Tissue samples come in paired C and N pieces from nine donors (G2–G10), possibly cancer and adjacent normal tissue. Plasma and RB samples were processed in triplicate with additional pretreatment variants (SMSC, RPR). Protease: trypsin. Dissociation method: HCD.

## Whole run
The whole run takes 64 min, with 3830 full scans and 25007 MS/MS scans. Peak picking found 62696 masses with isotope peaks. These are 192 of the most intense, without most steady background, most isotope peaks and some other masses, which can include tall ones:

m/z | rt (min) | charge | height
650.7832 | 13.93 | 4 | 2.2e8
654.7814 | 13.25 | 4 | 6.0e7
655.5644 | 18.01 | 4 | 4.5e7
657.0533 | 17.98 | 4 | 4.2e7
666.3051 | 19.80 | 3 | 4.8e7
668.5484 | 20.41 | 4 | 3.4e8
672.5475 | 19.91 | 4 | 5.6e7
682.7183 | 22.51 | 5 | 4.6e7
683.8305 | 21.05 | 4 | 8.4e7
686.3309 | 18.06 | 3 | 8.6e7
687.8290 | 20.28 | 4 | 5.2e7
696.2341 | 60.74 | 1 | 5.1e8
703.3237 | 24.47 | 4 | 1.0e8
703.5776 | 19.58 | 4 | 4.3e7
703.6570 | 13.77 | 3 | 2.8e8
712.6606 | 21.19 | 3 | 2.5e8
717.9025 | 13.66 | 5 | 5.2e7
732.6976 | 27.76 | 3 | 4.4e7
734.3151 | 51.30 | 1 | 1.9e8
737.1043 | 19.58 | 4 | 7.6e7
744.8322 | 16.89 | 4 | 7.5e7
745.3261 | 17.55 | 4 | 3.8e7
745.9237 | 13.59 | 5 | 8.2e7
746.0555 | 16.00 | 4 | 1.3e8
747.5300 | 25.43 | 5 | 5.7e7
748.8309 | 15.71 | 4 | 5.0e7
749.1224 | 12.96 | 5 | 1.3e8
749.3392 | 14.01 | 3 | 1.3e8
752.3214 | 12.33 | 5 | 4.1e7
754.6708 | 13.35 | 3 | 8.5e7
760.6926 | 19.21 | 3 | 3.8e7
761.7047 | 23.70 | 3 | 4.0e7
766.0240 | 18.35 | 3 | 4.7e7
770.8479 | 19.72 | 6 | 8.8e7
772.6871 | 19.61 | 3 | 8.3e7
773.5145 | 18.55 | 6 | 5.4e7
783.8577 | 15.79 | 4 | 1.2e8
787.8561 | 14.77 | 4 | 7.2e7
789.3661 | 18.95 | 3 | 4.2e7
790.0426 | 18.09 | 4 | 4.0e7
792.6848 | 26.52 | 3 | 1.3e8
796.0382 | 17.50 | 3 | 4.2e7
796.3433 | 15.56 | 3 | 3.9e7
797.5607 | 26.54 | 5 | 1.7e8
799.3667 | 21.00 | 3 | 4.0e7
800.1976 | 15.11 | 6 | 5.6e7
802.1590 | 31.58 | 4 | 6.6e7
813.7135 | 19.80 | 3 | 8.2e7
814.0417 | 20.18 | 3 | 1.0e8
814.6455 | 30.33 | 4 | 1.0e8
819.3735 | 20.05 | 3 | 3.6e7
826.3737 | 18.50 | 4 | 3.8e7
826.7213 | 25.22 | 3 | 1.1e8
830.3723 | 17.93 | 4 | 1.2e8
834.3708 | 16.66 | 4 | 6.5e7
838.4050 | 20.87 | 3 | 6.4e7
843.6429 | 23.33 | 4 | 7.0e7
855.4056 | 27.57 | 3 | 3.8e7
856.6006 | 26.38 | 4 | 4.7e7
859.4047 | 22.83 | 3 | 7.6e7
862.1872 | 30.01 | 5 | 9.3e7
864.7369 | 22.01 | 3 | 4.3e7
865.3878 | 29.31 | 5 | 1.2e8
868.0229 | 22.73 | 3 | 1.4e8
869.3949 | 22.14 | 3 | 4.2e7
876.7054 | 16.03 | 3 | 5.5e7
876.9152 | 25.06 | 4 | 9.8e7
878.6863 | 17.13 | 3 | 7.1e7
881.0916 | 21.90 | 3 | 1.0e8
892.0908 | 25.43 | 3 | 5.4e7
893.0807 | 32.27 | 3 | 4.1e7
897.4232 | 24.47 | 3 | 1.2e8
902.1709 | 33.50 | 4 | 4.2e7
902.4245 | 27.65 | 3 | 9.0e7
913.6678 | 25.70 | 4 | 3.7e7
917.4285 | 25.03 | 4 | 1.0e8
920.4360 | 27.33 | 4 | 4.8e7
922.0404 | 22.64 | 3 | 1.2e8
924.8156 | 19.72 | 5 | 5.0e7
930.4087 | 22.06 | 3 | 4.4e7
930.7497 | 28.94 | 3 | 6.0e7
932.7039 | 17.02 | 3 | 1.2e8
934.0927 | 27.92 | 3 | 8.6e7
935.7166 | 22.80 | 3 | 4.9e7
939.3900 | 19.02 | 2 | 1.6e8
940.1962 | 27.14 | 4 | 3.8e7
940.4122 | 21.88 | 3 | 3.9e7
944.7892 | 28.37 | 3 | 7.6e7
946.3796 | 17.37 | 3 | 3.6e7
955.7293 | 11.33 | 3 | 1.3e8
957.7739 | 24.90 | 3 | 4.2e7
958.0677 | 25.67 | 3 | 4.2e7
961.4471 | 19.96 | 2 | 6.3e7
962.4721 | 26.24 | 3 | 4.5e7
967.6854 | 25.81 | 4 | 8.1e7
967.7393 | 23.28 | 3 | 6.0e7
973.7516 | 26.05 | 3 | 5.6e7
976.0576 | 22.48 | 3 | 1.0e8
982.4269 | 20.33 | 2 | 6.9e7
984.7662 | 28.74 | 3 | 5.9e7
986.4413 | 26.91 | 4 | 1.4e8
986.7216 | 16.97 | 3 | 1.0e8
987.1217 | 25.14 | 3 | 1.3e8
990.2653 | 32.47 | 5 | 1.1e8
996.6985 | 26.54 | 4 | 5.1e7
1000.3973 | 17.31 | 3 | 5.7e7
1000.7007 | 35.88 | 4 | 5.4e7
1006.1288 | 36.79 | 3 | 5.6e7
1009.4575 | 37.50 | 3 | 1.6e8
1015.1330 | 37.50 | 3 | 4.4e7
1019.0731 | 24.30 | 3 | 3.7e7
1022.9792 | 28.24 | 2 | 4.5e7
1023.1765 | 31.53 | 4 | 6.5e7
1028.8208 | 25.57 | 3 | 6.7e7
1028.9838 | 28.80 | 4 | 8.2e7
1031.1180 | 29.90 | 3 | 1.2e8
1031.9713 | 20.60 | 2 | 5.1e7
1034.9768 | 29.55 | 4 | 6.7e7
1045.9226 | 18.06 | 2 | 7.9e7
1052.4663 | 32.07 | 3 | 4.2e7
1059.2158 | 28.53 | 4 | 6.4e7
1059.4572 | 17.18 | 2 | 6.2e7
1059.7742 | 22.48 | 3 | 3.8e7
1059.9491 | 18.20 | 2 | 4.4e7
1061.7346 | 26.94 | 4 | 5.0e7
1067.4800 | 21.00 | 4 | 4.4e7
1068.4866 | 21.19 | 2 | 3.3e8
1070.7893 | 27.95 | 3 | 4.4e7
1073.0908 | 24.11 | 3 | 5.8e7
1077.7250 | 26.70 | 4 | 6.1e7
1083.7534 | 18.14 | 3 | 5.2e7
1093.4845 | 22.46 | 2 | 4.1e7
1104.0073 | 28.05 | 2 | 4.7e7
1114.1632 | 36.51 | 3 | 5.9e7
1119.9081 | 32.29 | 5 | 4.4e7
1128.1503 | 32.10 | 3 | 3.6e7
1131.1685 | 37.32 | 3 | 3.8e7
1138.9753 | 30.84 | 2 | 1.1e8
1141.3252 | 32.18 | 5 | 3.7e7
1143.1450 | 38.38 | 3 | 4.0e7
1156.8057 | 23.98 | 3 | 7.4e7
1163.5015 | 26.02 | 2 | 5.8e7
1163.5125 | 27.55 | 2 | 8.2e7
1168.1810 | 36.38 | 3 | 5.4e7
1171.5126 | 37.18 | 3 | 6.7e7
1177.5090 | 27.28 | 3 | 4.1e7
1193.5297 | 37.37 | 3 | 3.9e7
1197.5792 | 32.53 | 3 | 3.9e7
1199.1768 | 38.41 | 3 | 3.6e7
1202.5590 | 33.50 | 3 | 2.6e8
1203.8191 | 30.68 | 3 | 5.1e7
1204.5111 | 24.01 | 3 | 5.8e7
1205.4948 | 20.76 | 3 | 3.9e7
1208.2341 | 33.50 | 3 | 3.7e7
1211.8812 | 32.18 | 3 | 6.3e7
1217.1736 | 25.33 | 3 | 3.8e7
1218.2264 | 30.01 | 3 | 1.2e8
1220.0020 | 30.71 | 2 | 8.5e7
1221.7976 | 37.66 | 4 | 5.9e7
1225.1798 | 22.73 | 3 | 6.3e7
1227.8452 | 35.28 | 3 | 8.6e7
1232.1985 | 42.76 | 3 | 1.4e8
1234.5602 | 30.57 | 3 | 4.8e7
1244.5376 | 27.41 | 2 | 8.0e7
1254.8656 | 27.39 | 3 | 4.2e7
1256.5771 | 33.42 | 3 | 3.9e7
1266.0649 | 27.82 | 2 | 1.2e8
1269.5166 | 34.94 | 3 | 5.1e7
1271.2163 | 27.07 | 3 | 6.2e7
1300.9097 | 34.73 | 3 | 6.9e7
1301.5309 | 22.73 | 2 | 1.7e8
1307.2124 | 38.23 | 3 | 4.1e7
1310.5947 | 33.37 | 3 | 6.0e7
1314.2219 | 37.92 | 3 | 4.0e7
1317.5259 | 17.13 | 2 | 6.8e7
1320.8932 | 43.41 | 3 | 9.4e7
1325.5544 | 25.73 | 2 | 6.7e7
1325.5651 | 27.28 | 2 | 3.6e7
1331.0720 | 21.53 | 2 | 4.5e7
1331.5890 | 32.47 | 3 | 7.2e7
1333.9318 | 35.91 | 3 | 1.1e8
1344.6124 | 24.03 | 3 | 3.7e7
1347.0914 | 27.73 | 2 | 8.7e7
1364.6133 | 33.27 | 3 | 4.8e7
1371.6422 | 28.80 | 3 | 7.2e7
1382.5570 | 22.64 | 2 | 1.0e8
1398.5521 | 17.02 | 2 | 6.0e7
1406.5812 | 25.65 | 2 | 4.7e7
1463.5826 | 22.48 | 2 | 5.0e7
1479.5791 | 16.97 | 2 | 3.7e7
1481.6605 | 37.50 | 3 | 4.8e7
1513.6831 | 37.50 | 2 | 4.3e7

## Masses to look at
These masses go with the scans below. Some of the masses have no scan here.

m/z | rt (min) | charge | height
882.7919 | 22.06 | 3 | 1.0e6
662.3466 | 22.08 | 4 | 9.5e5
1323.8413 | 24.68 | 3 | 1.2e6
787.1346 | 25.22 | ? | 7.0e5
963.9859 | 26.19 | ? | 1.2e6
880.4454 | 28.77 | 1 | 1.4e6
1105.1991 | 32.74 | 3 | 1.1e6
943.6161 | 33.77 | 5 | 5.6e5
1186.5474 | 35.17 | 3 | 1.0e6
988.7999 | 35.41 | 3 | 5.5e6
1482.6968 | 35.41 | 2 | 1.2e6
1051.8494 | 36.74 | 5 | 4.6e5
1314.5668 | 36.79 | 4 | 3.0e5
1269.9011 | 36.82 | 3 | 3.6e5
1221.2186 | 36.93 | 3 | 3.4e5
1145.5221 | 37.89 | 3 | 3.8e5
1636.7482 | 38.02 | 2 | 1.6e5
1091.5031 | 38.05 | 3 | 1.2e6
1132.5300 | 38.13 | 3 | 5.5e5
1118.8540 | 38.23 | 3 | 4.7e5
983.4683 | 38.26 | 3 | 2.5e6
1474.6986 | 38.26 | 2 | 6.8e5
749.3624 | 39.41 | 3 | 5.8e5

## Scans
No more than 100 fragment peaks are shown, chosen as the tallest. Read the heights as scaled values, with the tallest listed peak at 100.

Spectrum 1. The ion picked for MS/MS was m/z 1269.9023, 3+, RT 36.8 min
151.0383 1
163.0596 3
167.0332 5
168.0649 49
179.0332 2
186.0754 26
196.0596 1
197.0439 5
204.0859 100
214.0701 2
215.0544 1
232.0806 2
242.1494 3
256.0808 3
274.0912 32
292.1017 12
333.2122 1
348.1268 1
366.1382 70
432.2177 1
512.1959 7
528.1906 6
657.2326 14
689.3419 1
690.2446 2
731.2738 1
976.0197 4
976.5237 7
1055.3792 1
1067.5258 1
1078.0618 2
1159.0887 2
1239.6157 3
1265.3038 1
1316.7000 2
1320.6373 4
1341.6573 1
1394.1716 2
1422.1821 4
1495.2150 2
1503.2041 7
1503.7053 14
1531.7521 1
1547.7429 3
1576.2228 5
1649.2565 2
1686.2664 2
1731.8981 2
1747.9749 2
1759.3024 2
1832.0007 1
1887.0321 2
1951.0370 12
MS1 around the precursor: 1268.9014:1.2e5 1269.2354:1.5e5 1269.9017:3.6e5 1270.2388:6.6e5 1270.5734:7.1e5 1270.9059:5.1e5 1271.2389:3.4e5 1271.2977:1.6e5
Candidates: no peptide assigned

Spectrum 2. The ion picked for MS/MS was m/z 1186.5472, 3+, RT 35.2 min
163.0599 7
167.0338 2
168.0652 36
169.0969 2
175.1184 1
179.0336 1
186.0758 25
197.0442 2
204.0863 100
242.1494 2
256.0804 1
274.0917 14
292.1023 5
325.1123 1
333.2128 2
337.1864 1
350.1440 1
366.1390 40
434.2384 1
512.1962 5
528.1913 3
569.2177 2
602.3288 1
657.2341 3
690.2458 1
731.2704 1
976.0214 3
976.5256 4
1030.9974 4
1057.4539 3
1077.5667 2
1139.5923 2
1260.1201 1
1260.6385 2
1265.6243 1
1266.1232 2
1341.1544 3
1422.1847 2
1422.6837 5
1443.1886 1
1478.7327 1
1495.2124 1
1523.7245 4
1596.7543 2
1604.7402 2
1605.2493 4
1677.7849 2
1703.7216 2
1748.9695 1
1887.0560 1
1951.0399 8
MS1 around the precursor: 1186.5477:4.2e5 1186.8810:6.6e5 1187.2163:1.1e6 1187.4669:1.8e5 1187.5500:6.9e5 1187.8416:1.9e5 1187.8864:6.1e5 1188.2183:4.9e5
Candidates: none found

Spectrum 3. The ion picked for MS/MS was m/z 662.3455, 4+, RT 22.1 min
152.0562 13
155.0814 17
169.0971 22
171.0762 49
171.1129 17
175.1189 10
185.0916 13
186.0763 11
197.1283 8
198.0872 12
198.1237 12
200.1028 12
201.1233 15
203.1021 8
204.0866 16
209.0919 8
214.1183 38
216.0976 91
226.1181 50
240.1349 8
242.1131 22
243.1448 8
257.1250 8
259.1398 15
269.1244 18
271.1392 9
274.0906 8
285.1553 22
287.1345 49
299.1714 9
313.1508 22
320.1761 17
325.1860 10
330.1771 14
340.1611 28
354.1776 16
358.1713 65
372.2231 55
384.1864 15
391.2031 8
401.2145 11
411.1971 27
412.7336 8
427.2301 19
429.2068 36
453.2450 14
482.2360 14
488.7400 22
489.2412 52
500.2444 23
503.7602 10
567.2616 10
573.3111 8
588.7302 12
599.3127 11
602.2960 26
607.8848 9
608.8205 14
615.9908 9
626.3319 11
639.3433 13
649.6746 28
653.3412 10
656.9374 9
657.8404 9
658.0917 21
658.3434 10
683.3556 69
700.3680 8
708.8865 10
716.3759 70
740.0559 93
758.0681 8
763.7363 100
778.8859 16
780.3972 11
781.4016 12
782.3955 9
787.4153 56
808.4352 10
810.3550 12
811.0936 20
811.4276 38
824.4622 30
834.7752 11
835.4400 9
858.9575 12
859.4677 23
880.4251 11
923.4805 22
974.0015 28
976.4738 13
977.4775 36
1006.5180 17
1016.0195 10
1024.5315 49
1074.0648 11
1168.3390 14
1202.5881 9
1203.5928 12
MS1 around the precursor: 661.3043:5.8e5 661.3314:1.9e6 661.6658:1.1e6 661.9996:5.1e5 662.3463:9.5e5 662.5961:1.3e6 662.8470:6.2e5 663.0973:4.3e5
Candidates:
- SGAAAAAVTTETAQHAQGAKPQVQPQK 99%
Fragment matches:
  372.2231 y3
  824.4622 y7
  412.7336 y7++
  708.8865 y13++
  808.4352 y15++
  858.9575 y16++
  923.4805 y17++
  615.9908 y17+++
  974.0015 y18++
  649.6746 y18+++
  740.0559 y21+++
  763.7363 y22+++
  787.4153 y23+++
  811.0936 y24+++
  834.7752 y25+++
  626.3319 y25++++
  216.0976 b3
  287.1345 b4
  358.1713 b5
  429.2068 b6
  500.2444 b7
  599.3127 b8
  700.3680 b9
  1016.0195 y19-NH3++
  198.0872 b3-H2O
  269.1244 b4-H2O
  340.1611 b5-H2O
  411.1971 b6-H2O
  482.2360 b7-H2O
  259.1398 a4
  330.1771 a5
  401.2145 a6
  657.8404 precursor-H2O++++
  658.0917 precursor-NH3++++
  185.0916 int. TT-H2O
  198.1237 int. PQ-CO
  200.1028 int. AQ
  201.1233 int. VT
  203.1021 int. TT
  214.1183 int. AAA
  226.1181 int. PQ
  257.1250 int. AQG
  271.1392 int. GAAA
  285.1553 int. AAAA
  325.1860 int. PQV
  354.1776 int. QPQ
  453.2450 int. PQVQ
  658.3434 precursor-NH3++++ isotope
  811.4276 y24+++ isotope
Probable co-eluting peptide: IGQQPQQPGAPPQQDYTK/3 at m/z 661.00, with b2 171.1129, b3 299.1714, b4 427.2301, b7 780.3972, y8 976.4738

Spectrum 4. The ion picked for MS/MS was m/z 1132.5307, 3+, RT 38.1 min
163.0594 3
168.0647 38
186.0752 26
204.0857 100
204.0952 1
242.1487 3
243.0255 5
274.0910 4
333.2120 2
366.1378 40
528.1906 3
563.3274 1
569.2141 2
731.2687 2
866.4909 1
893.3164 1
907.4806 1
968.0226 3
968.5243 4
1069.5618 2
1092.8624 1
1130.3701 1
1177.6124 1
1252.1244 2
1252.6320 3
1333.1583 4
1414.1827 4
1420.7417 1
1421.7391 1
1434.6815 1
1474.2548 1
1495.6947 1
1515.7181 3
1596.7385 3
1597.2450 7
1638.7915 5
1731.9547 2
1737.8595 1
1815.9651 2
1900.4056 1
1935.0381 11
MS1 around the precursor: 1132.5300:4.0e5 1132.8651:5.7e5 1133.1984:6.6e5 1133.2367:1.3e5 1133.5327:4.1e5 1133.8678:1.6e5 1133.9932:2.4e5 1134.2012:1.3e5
Candidates: no confident match

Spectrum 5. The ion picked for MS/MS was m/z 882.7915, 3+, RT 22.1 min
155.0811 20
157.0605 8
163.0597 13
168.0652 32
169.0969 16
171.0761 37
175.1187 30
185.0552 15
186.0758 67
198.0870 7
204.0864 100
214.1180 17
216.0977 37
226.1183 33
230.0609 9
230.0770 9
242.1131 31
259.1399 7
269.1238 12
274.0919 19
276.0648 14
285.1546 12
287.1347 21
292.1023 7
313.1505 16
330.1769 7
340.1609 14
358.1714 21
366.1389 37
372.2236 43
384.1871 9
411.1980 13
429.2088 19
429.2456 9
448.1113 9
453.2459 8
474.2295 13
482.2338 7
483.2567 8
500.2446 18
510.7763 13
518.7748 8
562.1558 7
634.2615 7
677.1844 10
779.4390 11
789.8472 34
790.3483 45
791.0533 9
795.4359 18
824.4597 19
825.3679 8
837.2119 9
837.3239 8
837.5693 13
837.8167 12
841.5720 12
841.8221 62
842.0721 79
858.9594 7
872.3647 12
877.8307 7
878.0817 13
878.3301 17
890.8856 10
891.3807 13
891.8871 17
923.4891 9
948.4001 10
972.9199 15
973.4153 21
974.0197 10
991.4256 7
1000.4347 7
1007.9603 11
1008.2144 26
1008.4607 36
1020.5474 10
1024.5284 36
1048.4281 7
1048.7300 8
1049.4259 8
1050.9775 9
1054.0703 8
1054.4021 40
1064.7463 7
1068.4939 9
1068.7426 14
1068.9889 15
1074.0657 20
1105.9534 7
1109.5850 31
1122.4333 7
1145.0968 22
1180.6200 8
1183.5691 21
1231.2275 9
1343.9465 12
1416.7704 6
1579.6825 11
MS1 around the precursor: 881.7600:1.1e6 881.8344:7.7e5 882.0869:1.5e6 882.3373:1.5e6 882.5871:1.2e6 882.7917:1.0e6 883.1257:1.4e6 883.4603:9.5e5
Same neutral mass as scan 3, at another charge and at about the same time. The peaks in common include scan 3's b4, b5, b6, b7, y3, y7, y16++ and y17++.
Candidates:
- SGAAAAAVTTETAQHAQGAKPQVQPQK 99%
Fragment matches:
  372.2236 y3
  824.4597 y7
  1416.7704 y13
  858.9594 y16++
  923.4891 y17++
  1109.5850 y21++
  1145.0968 y22++
  1180.6200 y23++
  216.0977 b3
  287.1347 b4
  358.1714 b5
  429.2088 b6
  500.2446 b7
  483.2567 y4-NH3
  198.0870 b3-H2O
  269.1238 b4-H2O
  340.1609 b5-H2O
  411.1980 b6-H2O
  482.2338 b7-H2O
  259.1399 a4
  330.1769 a5
  214.1180 int. AAA
  285.1546 int. AAAA
  453.2459 int. PQVQ

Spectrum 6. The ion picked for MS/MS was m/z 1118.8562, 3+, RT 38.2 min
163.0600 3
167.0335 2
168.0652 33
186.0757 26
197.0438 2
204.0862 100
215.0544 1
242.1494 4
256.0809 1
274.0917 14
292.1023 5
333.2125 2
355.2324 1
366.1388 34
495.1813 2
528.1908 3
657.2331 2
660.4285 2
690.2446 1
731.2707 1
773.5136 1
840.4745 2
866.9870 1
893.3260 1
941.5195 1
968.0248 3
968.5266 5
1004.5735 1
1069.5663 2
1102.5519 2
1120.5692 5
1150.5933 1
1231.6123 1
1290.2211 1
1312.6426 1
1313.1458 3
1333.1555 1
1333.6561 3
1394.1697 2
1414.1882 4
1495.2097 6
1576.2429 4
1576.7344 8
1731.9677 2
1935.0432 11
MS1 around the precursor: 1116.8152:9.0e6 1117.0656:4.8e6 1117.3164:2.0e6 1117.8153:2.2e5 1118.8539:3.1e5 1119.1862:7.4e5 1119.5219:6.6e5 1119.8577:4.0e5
Candidates:
- LQLSNGNMTLTLLSVK plus an N-glycan near 1623 Da; its composition is open 90%
Fragment matches:
  333.2125 y3
  660.4285 y6
  773.5136 y7
  242.1494 b2
  355.2324 b3
  168.0652 HexNAc-2H2O
  186.0757 HexNAc-H2O
  204.0862 HexNAc
  366.1388 HexHexNAc
  528.1908 Hex2HexNAc
  968.0248 Y1++
  1069.5663 Y2++
  1150.5933 Y3++
  1231.6123 Y4++
  1312.6426 Y5++
  1731.9677 Y0
  1935.0432 Y1
  968.5266 Y1++ isotope
  1313.1458 Y5++ isotope

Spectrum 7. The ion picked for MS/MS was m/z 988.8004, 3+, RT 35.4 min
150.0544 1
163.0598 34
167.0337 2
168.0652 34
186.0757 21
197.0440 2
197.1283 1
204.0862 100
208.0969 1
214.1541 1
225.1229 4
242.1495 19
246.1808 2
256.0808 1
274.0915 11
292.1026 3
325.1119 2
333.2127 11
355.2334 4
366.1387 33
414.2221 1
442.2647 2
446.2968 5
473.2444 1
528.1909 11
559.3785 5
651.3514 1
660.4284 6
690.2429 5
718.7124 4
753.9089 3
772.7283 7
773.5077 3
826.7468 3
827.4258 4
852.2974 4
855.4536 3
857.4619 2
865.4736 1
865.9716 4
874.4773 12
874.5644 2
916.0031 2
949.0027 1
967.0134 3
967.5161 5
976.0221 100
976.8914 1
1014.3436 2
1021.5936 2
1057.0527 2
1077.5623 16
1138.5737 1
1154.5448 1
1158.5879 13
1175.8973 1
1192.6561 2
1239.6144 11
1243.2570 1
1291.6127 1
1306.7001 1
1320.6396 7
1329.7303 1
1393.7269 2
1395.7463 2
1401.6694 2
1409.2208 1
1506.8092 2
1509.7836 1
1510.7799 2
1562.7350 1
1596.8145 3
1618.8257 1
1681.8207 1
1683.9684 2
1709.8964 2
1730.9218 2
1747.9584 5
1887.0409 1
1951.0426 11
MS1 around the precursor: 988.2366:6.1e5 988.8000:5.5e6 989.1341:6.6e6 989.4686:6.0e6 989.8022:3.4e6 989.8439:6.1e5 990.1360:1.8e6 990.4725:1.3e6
Candidates:
- LQLSNGNM[Oxidation]TLTLLSVK, glycosylated (about 1216 Da of glycan, composition uncertain) 90%
Fragment matches:
  246.1808 y2
  333.2127 y3
  446.2968 y4
  559.3785 y5
  660.4284 y6
  773.5077 y7
  874.5644 y8
  1021.5936 y9
  1192.6561 y11
  1306.7001 y12
  1393.7269 y13
  1506.8092 y14
  753.9089 y14++
  242.1495 b2
  355.2334 b3
  442.2647 b4
  1329.7303 y13-CH4SO
  225.1229 b2-NH3
  214.1541 a2
  168.0652 HexNAc-2H2O
  186.0757 HexNAc-H2O
  204.0862 HexNAc
  366.1387 HexHexNAc
  528.1909 Hex2HexNAc
  718.7124 Y2+++
  772.7283 Y3+++
  826.7468 Y4+++
  874.4773 Y0++
  976.0221 Y1++
  1077.5623 Y2++
  1158.5879 Y3++
  1239.6144 Y4++
  1320.6396 Y5++
  1747.9584 Y0
  1951.0426 Y1

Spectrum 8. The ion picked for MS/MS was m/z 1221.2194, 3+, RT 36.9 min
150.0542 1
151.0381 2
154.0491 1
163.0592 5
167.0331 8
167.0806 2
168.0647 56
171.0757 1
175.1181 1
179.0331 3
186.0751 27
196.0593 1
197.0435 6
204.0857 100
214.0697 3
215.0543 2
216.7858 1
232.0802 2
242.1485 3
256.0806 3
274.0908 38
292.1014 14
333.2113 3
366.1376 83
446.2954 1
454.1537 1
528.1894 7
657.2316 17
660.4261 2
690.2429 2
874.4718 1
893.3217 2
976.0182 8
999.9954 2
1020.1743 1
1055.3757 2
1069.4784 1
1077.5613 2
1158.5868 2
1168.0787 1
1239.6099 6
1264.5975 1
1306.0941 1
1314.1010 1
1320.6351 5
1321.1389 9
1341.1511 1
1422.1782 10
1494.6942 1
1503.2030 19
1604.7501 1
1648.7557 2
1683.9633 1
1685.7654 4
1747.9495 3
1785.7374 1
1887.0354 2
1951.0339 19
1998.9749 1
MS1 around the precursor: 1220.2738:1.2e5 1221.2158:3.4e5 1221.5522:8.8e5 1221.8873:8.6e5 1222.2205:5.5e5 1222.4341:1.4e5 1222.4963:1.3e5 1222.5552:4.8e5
Candidates:
- LQLSNGN[Glycan:HexNAc4Hex5NeuAc1]M[Oxidation]TLTLLSVK 90%
Fragment matches:
  333.2113 y3
  446.2954 y4
  660.4261 y6
  242.1485 b2
  168.0647 HexNAc-2H2O
  186.0751 HexNAc-H2O
  204.0857 HexNAc
  274.0908 NeuAc-H2O
  292.1014 NeuAc
  366.1376 HexHexNAc
  528.1894 Hex2HexNAc
  657.2316 HexHexNAcNeuAc
  874.4718 Y0++
  976.0182 Y1++
  1077.5613 Y2++
  1158.5868 Y3++
  1239.6099 Y4++
  1320.6351 Y5++
  1747.9495 Y0
  1951.0339 Y1
  1321.1389 Y5++ isotope

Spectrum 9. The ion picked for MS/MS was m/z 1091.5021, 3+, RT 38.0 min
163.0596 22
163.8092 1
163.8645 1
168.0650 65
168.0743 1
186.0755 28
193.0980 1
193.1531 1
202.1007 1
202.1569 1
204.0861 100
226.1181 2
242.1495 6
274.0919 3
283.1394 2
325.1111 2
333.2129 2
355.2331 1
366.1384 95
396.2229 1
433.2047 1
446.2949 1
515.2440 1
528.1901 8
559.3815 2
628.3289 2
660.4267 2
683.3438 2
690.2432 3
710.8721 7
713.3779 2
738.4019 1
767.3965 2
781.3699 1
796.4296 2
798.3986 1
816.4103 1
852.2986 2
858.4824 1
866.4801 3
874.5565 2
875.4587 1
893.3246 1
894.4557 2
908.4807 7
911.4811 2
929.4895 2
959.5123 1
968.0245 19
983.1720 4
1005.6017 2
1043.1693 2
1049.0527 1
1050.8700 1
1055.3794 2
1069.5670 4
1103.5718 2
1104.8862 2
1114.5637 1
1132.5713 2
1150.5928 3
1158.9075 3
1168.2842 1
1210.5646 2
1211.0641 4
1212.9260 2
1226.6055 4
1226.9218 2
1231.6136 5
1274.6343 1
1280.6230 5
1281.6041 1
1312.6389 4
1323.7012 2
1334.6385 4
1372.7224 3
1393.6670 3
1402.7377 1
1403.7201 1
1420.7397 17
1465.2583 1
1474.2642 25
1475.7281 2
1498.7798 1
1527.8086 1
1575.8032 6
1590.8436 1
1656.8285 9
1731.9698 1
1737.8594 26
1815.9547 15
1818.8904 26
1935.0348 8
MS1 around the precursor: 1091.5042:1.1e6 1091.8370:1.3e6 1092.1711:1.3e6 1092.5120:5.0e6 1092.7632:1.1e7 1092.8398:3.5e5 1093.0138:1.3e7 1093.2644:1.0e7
Candidates:
- LQLSNGN[Glycan:HexNAc2Hex7]MTLTLLSVK 90%
Fragment matches:
  333.2129 y3
  446.2949 y4
  559.3815 y5
  660.4267 y6
  874.5565 y8
  1005.6017 y9
  242.1495 b2
  355.2331 b3
  168.0650 HexNAc-2H2O
  186.0755 HexNAc-H2O
  204.0861 HexNAc
  366.1384 HexHexNAc
  528.1901 Hex2HexNAc
  713.3779 Y2+++
  767.3965 Y3+++
  866.4801 Y0++
  968.0245 Y1++
  1069.5670 Y2++
  1150.5928 Y3++
  1231.6136 Y4++
  1312.6389 Y5++
  1731.9698 Y0
  1935.0348 Y1

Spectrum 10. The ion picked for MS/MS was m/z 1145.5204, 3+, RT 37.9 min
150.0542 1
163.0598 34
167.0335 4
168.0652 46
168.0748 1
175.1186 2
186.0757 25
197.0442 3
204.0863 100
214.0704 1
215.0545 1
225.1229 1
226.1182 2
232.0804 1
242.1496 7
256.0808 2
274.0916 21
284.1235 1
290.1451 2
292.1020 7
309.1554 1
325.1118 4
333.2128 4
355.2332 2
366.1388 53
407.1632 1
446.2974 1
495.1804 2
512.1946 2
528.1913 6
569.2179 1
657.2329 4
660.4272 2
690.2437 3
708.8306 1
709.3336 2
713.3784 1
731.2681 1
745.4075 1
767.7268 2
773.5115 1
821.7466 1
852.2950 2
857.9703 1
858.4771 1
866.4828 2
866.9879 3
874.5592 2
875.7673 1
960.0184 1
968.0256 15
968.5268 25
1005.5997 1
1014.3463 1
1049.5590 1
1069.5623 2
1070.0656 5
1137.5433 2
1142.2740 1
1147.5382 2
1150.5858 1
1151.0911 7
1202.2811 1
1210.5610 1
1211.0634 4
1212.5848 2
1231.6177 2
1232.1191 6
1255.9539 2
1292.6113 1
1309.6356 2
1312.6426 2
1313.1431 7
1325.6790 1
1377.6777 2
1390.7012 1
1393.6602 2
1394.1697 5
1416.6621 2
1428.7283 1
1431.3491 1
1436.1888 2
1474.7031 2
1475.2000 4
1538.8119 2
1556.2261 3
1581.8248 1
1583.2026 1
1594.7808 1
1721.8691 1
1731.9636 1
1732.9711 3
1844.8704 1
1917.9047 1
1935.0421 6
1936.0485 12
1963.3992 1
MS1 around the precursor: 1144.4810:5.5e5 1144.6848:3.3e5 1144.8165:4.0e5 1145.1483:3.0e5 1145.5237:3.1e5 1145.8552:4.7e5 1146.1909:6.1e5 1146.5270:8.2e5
Candidates:
- LQLSNGNMTLTLLSVK, glycosylated (about 1703 Da of glycan, composition uncertain) 90%
Fragment matches:
  333.2128 y3
  446.2974 y4
  660.4272 y6
  773.5115 y7
  874.5592 y8
  1005.5997 y9
  242.1496 b2
  355.2332 b3
  225.1229 b2-NH3
  168.0652 HexNAc-2H2O
  186.0757 HexNAc-H2O
  204.0863 HexNAc
  366.1388 HexHexNAc
  528.1913 Hex2HexNAc
  713.3784 Y2+++
  866.4828 Y0++
  968.0256 Y1++
  1069.5623 Y2++
  1150.5858 Y3++
  1231.6177 Y4++
  1312.6426 Y5++
  1731.9636 Y0
  1935.0421 Y1
  866.9879 Y0++ isotope
  968.5268 Y1++ isotope
  1070.0656 Y2++ isotope
  1232.1191 Y4++ isotope
  1936.0485 Y1 isotope

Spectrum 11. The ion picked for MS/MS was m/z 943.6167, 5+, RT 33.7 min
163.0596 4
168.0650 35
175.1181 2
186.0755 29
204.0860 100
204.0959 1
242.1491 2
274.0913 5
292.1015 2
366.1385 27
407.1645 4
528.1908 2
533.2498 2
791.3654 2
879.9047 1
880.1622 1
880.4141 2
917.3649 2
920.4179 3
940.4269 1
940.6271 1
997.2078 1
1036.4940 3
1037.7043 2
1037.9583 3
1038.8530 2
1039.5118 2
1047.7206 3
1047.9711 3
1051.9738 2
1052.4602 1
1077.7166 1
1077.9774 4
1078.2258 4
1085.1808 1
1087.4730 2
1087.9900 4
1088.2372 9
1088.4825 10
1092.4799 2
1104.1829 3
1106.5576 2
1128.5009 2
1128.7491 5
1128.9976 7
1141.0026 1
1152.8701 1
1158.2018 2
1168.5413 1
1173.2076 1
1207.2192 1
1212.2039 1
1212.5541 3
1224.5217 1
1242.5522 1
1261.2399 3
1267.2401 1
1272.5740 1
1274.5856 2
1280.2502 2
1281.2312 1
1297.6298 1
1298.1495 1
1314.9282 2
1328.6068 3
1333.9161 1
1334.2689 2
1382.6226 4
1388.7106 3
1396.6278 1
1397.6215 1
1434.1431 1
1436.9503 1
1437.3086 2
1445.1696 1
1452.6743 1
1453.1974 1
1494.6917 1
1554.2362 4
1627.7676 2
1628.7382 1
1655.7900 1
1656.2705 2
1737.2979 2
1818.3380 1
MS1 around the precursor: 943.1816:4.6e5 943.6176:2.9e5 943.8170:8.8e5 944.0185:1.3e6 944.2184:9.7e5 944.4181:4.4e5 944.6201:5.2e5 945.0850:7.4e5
Candidates:
- IQGEEIVFHDLNLTAHGISHC[Carbamidomethyl]PTC[Carbamidomethyl]R, glycosylated (about 1810 Da of glycan, composition uncertain) 90%
Fragment matches:
  175.1181 y1
  533.2498 y4
  917.3649 y7
  1087.4730 y9
  1224.5217 y10
  1396.6278 y12
  242.1491 b2
  1168.5413 b10
  1106.5576 b20++
  407.1645 y6-NH3++
  1036.4940 b9-NH3
  168.0650 HexNAc-2H2O
  186.0755 HexNAc-H2O
  204.0860 HexNAc
  366.1385 HexHexNAc
  528.1908 Hex2HexNAc
  1085.1808 Y1+Fuc+++
  1104.1829 Y2+++
  1152.8701 Y2+Fuc+++
  1158.2018 Y3+++
  1212.2039 Y4+++
  1452.6743 Y0++
  1554.2362 Y1++
  1655.7900 Y2++
  1397.6215 y12 isotope

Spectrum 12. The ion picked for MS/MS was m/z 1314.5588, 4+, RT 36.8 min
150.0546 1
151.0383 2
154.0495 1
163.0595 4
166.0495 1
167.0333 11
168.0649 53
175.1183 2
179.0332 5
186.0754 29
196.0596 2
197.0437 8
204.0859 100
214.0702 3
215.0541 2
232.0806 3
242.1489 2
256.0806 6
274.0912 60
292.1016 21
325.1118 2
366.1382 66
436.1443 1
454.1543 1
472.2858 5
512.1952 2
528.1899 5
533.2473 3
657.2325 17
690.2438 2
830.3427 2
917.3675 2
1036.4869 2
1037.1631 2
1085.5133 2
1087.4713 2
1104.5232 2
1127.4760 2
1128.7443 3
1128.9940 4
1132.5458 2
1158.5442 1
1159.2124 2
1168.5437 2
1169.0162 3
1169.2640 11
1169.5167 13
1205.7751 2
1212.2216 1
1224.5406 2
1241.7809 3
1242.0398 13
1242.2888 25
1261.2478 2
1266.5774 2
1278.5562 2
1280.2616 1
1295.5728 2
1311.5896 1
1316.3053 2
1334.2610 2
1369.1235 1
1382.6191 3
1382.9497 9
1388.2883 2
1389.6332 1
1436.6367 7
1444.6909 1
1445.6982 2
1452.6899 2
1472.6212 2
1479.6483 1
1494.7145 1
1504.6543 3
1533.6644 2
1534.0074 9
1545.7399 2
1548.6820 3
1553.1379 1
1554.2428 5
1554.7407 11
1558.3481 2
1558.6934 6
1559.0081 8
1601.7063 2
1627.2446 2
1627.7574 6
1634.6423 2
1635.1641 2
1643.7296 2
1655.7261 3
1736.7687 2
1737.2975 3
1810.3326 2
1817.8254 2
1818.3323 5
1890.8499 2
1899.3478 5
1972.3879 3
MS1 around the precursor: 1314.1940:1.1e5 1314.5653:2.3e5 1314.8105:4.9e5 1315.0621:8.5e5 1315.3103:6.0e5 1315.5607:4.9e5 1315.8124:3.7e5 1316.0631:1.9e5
Candidates:
- IQGEEIVFHDLN[Glycan:HexNAc4Hex5Fuc1NeuAc2]LTAHGISHC[Carbamidomethyl]PTC[Carbamidomethyl]R 90%
Fragment matches:
  175.1183 y1
  533.2473 y4
  830.3427 y6
  917.3675 y7
  1087.4713 y9
  1224.5406 y10
  1295.5728 y11
  242.1489 b2
  168.0649 HexNAc-2H2O
  186.0754 HexNAc-H2O
  204.0859 HexNAc
  274.0912 NeuAc-H2O
  292.1016 NeuAc
  366.1382 HexHexNAc
  512.1952 HexHexNAcFuc
  528.1899 Hex2HexNAc
  657.2325 HexHexNAcNeuAc
  1036.4869 Y1+++
  1212.2216 Y4+++
  1452.6899 Y0++
  1554.2428 Y1++
  1817.8254 Y4++
  1554.7407 Y1++ isotope
  1818.3323 Y4++ isotope

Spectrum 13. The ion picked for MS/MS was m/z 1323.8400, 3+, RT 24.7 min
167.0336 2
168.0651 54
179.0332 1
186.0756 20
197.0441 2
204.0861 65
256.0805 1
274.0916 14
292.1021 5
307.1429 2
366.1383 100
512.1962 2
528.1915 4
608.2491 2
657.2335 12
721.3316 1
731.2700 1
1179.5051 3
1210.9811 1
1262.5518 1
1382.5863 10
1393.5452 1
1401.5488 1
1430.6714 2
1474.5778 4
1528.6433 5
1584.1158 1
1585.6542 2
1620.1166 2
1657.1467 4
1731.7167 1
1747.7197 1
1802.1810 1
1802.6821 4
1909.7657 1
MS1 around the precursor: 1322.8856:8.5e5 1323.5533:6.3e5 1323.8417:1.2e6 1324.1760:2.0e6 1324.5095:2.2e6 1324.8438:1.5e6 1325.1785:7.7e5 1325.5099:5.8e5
Candidates:
- GN[Glycan:HexNAc6Hex7Fuc1NeuAc1]ESALWDC[Carbamidomethyl]K 90%
Fragment matches:
  307.1429 y2
  608.2491 y4
  721.3316 y5
  168.0651 HexNAc-2H2O
  186.0756 HexNAc-H2O
  204.0861 HexNAc
  274.0916 NeuAc-H2O
  292.1021 NeuAc
  366.1383 HexHexNAc
  512.1962 HexHexNAcFuc
  528.1915 Hex2HexNAc
  657.2335 HexHexNAcNeuAc
  1179.5051 Y0
  1382.5863 Y1
  1528.6433 Y1+Fuc
  1585.6542 Y2
  1731.7167 Y2+Fuc
  1747.7197 Y3
  1909.7657 Y4

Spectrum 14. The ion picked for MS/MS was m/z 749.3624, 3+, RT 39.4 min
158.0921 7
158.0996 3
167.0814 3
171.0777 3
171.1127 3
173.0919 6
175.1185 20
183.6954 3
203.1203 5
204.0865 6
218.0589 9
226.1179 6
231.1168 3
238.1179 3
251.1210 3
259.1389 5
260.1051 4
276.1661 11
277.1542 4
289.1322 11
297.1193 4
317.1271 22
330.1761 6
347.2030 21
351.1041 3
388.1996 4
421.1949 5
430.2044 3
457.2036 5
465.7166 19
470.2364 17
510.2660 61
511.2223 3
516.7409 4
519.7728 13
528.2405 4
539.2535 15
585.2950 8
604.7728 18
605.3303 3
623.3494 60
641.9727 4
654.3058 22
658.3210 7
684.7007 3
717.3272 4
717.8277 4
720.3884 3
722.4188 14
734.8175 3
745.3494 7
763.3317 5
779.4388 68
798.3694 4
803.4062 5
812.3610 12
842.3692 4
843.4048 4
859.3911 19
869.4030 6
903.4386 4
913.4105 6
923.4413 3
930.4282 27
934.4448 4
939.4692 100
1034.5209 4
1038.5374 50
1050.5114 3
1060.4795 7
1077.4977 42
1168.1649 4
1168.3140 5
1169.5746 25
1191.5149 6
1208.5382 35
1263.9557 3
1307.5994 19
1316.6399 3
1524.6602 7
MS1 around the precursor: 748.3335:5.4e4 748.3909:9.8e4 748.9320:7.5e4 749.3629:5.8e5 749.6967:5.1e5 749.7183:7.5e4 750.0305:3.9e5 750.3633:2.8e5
Candidates:
- [Gln->pyro-Glu]-QYKPSASNAFMVC[Carbamidomethyl]GVLYATR 99%
Fragment matches:
  175.1185 y1
  276.1661 y2
  347.2030 y3
  510.2660 y4
  623.3494 y5
  722.4188 y6
  779.4388 y7
  939.4692 y8
  470.2364 y8++
  1038.5374 y9
  519.7728 y9++
  1169.5746 y10
  585.2950 y10++
  1316.6399 y11
  658.3210 b6
  745.3494 b7
  859.3911 b8
  430.2044 b8++
  930.4282 b9
  465.7166 b9++
  1077.4977 b10
  539.2535 b10++
  1208.5382 b11
  604.7728 b11++
  1307.5994 b12
  654.3058 b12++
  1524.6602 b14
  812.3610 b15++
  158.0921 y1-NH3
  259.1389 y2-NH3
  330.1761 y3-NH3
  842.3692 b8-NH3
  421.1949 b8-H2O++
  913.4105 b9-NH3
  457.2036 b9-NH3++
  1060.4795 b10-NH3
  1191.5149 b11-NH3
  173.0919 int. AT
  203.1203 int. MV-CO
  218.0589 int. C[Carbamidomethyl]G
  231.1168 int. MV
  260.1051 int. VC[Carbamidomethyl]
  277.1542 int. LY
  317.1271 int. VC[Carbamidomethyl]G
  528.2405 int. PSASNA

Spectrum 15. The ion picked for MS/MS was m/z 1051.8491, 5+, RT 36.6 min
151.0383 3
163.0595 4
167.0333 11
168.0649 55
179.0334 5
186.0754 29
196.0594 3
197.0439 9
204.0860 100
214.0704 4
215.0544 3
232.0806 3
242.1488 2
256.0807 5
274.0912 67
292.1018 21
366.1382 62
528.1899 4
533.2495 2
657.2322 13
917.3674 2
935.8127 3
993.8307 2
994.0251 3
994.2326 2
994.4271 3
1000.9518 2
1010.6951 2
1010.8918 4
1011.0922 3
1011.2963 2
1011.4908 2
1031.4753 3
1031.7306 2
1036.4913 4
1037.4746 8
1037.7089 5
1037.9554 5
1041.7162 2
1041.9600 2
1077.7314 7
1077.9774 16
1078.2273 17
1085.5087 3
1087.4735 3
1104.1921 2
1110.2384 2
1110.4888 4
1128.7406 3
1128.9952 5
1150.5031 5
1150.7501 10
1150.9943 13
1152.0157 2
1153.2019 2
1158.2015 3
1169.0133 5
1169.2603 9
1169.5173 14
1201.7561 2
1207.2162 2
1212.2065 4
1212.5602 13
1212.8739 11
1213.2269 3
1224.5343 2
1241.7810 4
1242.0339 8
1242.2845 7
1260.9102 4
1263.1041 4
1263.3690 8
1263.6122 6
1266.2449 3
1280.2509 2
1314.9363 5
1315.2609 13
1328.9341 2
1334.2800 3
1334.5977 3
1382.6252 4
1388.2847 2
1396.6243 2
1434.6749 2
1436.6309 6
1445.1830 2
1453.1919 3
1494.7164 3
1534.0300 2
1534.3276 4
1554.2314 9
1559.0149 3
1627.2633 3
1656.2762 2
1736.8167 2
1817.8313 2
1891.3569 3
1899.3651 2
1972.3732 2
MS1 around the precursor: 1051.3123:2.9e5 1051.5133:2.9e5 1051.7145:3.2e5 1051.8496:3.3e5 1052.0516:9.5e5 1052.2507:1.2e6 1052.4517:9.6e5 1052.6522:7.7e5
Candidates:
- IQGEEIVFHDLN[Glycan:HexNAc4Hex5Fuc1NeuAc2]LTAHGISHC[Carbamidomethyl]PTC[Carbamidomethyl]R 90%
Fragment matches:
  533.2495 y4
  917.3674 y7
  1087.4735 y9
  1224.5343 y10
  1396.6243 y12
  1736.8167 y15
  242.1488 b2
  168.0649 HexNAc-2H2O
  186.0754 HexNAc-H2O
  204.0860 HexNAc
  274.0912 NeuAc-H2O
  292.1018 NeuAc
  366.1382 HexHexNAc
  528.1899 Hex2HexNAc
  657.2322 HexHexNAcNeuAc
  1104.1921 Y2+++
  1158.2015 Y3+++
  1212.2065 Y4+++
  1266.2449 Y5+++
  1554.2314 Y1++
  1627.2633 Y1+Fuc++
  1817.8313 Y4++

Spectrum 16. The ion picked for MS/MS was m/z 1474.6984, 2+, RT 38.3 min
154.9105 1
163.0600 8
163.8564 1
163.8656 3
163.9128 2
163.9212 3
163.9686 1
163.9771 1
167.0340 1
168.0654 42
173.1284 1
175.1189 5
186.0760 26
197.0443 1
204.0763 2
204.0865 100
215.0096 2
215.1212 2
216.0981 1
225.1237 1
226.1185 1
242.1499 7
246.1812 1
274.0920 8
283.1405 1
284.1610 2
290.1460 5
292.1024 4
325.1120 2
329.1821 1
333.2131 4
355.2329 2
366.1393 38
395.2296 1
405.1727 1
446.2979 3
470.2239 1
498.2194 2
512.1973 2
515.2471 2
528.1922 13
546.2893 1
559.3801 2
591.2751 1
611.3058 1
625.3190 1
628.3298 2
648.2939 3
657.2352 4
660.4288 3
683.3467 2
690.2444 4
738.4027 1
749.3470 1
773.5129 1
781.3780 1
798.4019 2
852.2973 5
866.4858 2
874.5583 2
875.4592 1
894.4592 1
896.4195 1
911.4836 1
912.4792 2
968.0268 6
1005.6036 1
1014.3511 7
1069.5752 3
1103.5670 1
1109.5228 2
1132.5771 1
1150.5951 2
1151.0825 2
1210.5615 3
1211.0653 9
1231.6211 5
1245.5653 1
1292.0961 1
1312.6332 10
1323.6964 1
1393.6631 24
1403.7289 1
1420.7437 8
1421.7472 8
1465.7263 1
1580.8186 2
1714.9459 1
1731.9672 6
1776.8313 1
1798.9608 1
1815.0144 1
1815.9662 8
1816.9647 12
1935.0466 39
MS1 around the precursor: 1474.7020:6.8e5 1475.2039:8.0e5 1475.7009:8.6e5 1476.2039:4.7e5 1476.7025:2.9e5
Candidates:
- LQLSNGNMTLTLLSVK, glycosylated (about 1216 Da of glycan, composition uncertain) 90%
Fragment matches:
  246.1812 y2
  333.2131 y3
  446.2979 y4
  559.3801 y5
  660.4288 y6
  773.5129 y7
  874.5583 y8
  1005.6036 y9
  242.1499 b2
  355.2329 b3
  225.1237 b2-NH3
  168.0654 HexNAc-2H2O
  186.0760 HexNAc-H2O
  204.0865 HexNAc
  366.1393 HexHexNAc
  528.1922 Hex2HexNAc
  866.4858 Y0++
  968.0268 Y1++
  1069.5752 Y2++
  1150.5951 Y3++
  1231.6211 Y4++
  1731.9672 Y0
  1935.0466 Y1
  329.1821 int. QLS

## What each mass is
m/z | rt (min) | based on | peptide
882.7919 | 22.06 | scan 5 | SGAAAAAVTTETAQHAQGAKPQVQPQK
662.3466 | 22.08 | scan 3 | SGAAAAAVTTETAQHAQGAKPQVQPQK
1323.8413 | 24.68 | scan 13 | GN[Glycan:HexNAc6Hex7Fuc1NeuAc1]ESALWDC[Carbamidomethyl]K
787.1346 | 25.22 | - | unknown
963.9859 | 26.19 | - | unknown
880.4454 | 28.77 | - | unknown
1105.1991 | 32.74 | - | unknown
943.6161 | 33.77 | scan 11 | IQGEEIVFHDLNLTAHGISHC[Carbamidomethyl]PTC[Carbamidomethyl]R, glycosylated (about 1810 Da of glycan, composition uncertain)
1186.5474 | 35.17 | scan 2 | unknown
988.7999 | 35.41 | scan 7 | LQLSNGNM[Oxidation]TLTLLSVK carrying about 1216 Da of N-glycan of unsettled composition
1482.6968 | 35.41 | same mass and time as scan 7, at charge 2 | LQLSNGNM[Oxidation]TLTLLSVK, glycosylated (about 1216 Da of glycan, composition uncertain)
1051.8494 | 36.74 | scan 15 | IQGEEIVFHDLN[Glycan:HexNAc4Hex5Fuc1NeuAc2]LTAHGISHC[Carbamidomethyl]PTC[Carbamidomethyl]R
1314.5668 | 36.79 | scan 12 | IQGEEIVFHDLN[Glycan:HexNAc4Hex5Fuc1NeuAc2]LTAHGISHC[Carbamidomethyl]PTC[Carbamidomethyl]R
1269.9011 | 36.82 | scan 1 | unknown
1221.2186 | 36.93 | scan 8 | LQLSNGN[Glycan:HexNAc4Hex5NeuAc1]M[Oxidation]TLTLLSVK
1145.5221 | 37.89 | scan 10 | LQLSNGNMTLTLLSVK with an N-glycan of about 1703 Da, composition not settled
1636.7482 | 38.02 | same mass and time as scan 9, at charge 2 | LQLSNGN[Glycan:HexNAc2Hex7]MTLTLLSVK
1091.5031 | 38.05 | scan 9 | LQLSNGN[Glycan:HexNAc2Hex7]MTLTLLSVK
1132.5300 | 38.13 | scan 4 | unknown
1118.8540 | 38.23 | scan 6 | LQLSNGNMTLTLLSVK plus an N-glycan near 1623 Da; its composition is open
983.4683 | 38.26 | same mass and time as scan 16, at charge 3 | LQLSNGNMTLTLLSVK plus an N-glycan near 1216 Da; its composition is open
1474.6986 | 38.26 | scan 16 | LQLSNGNMTLTLLSVK, glycosylated (about 1216 Da of glycan, composition uncertain)
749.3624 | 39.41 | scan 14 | [Gln->pyro-Glu]-QYKPSASNAFMVC[Carbamidomethyl]GVLYATR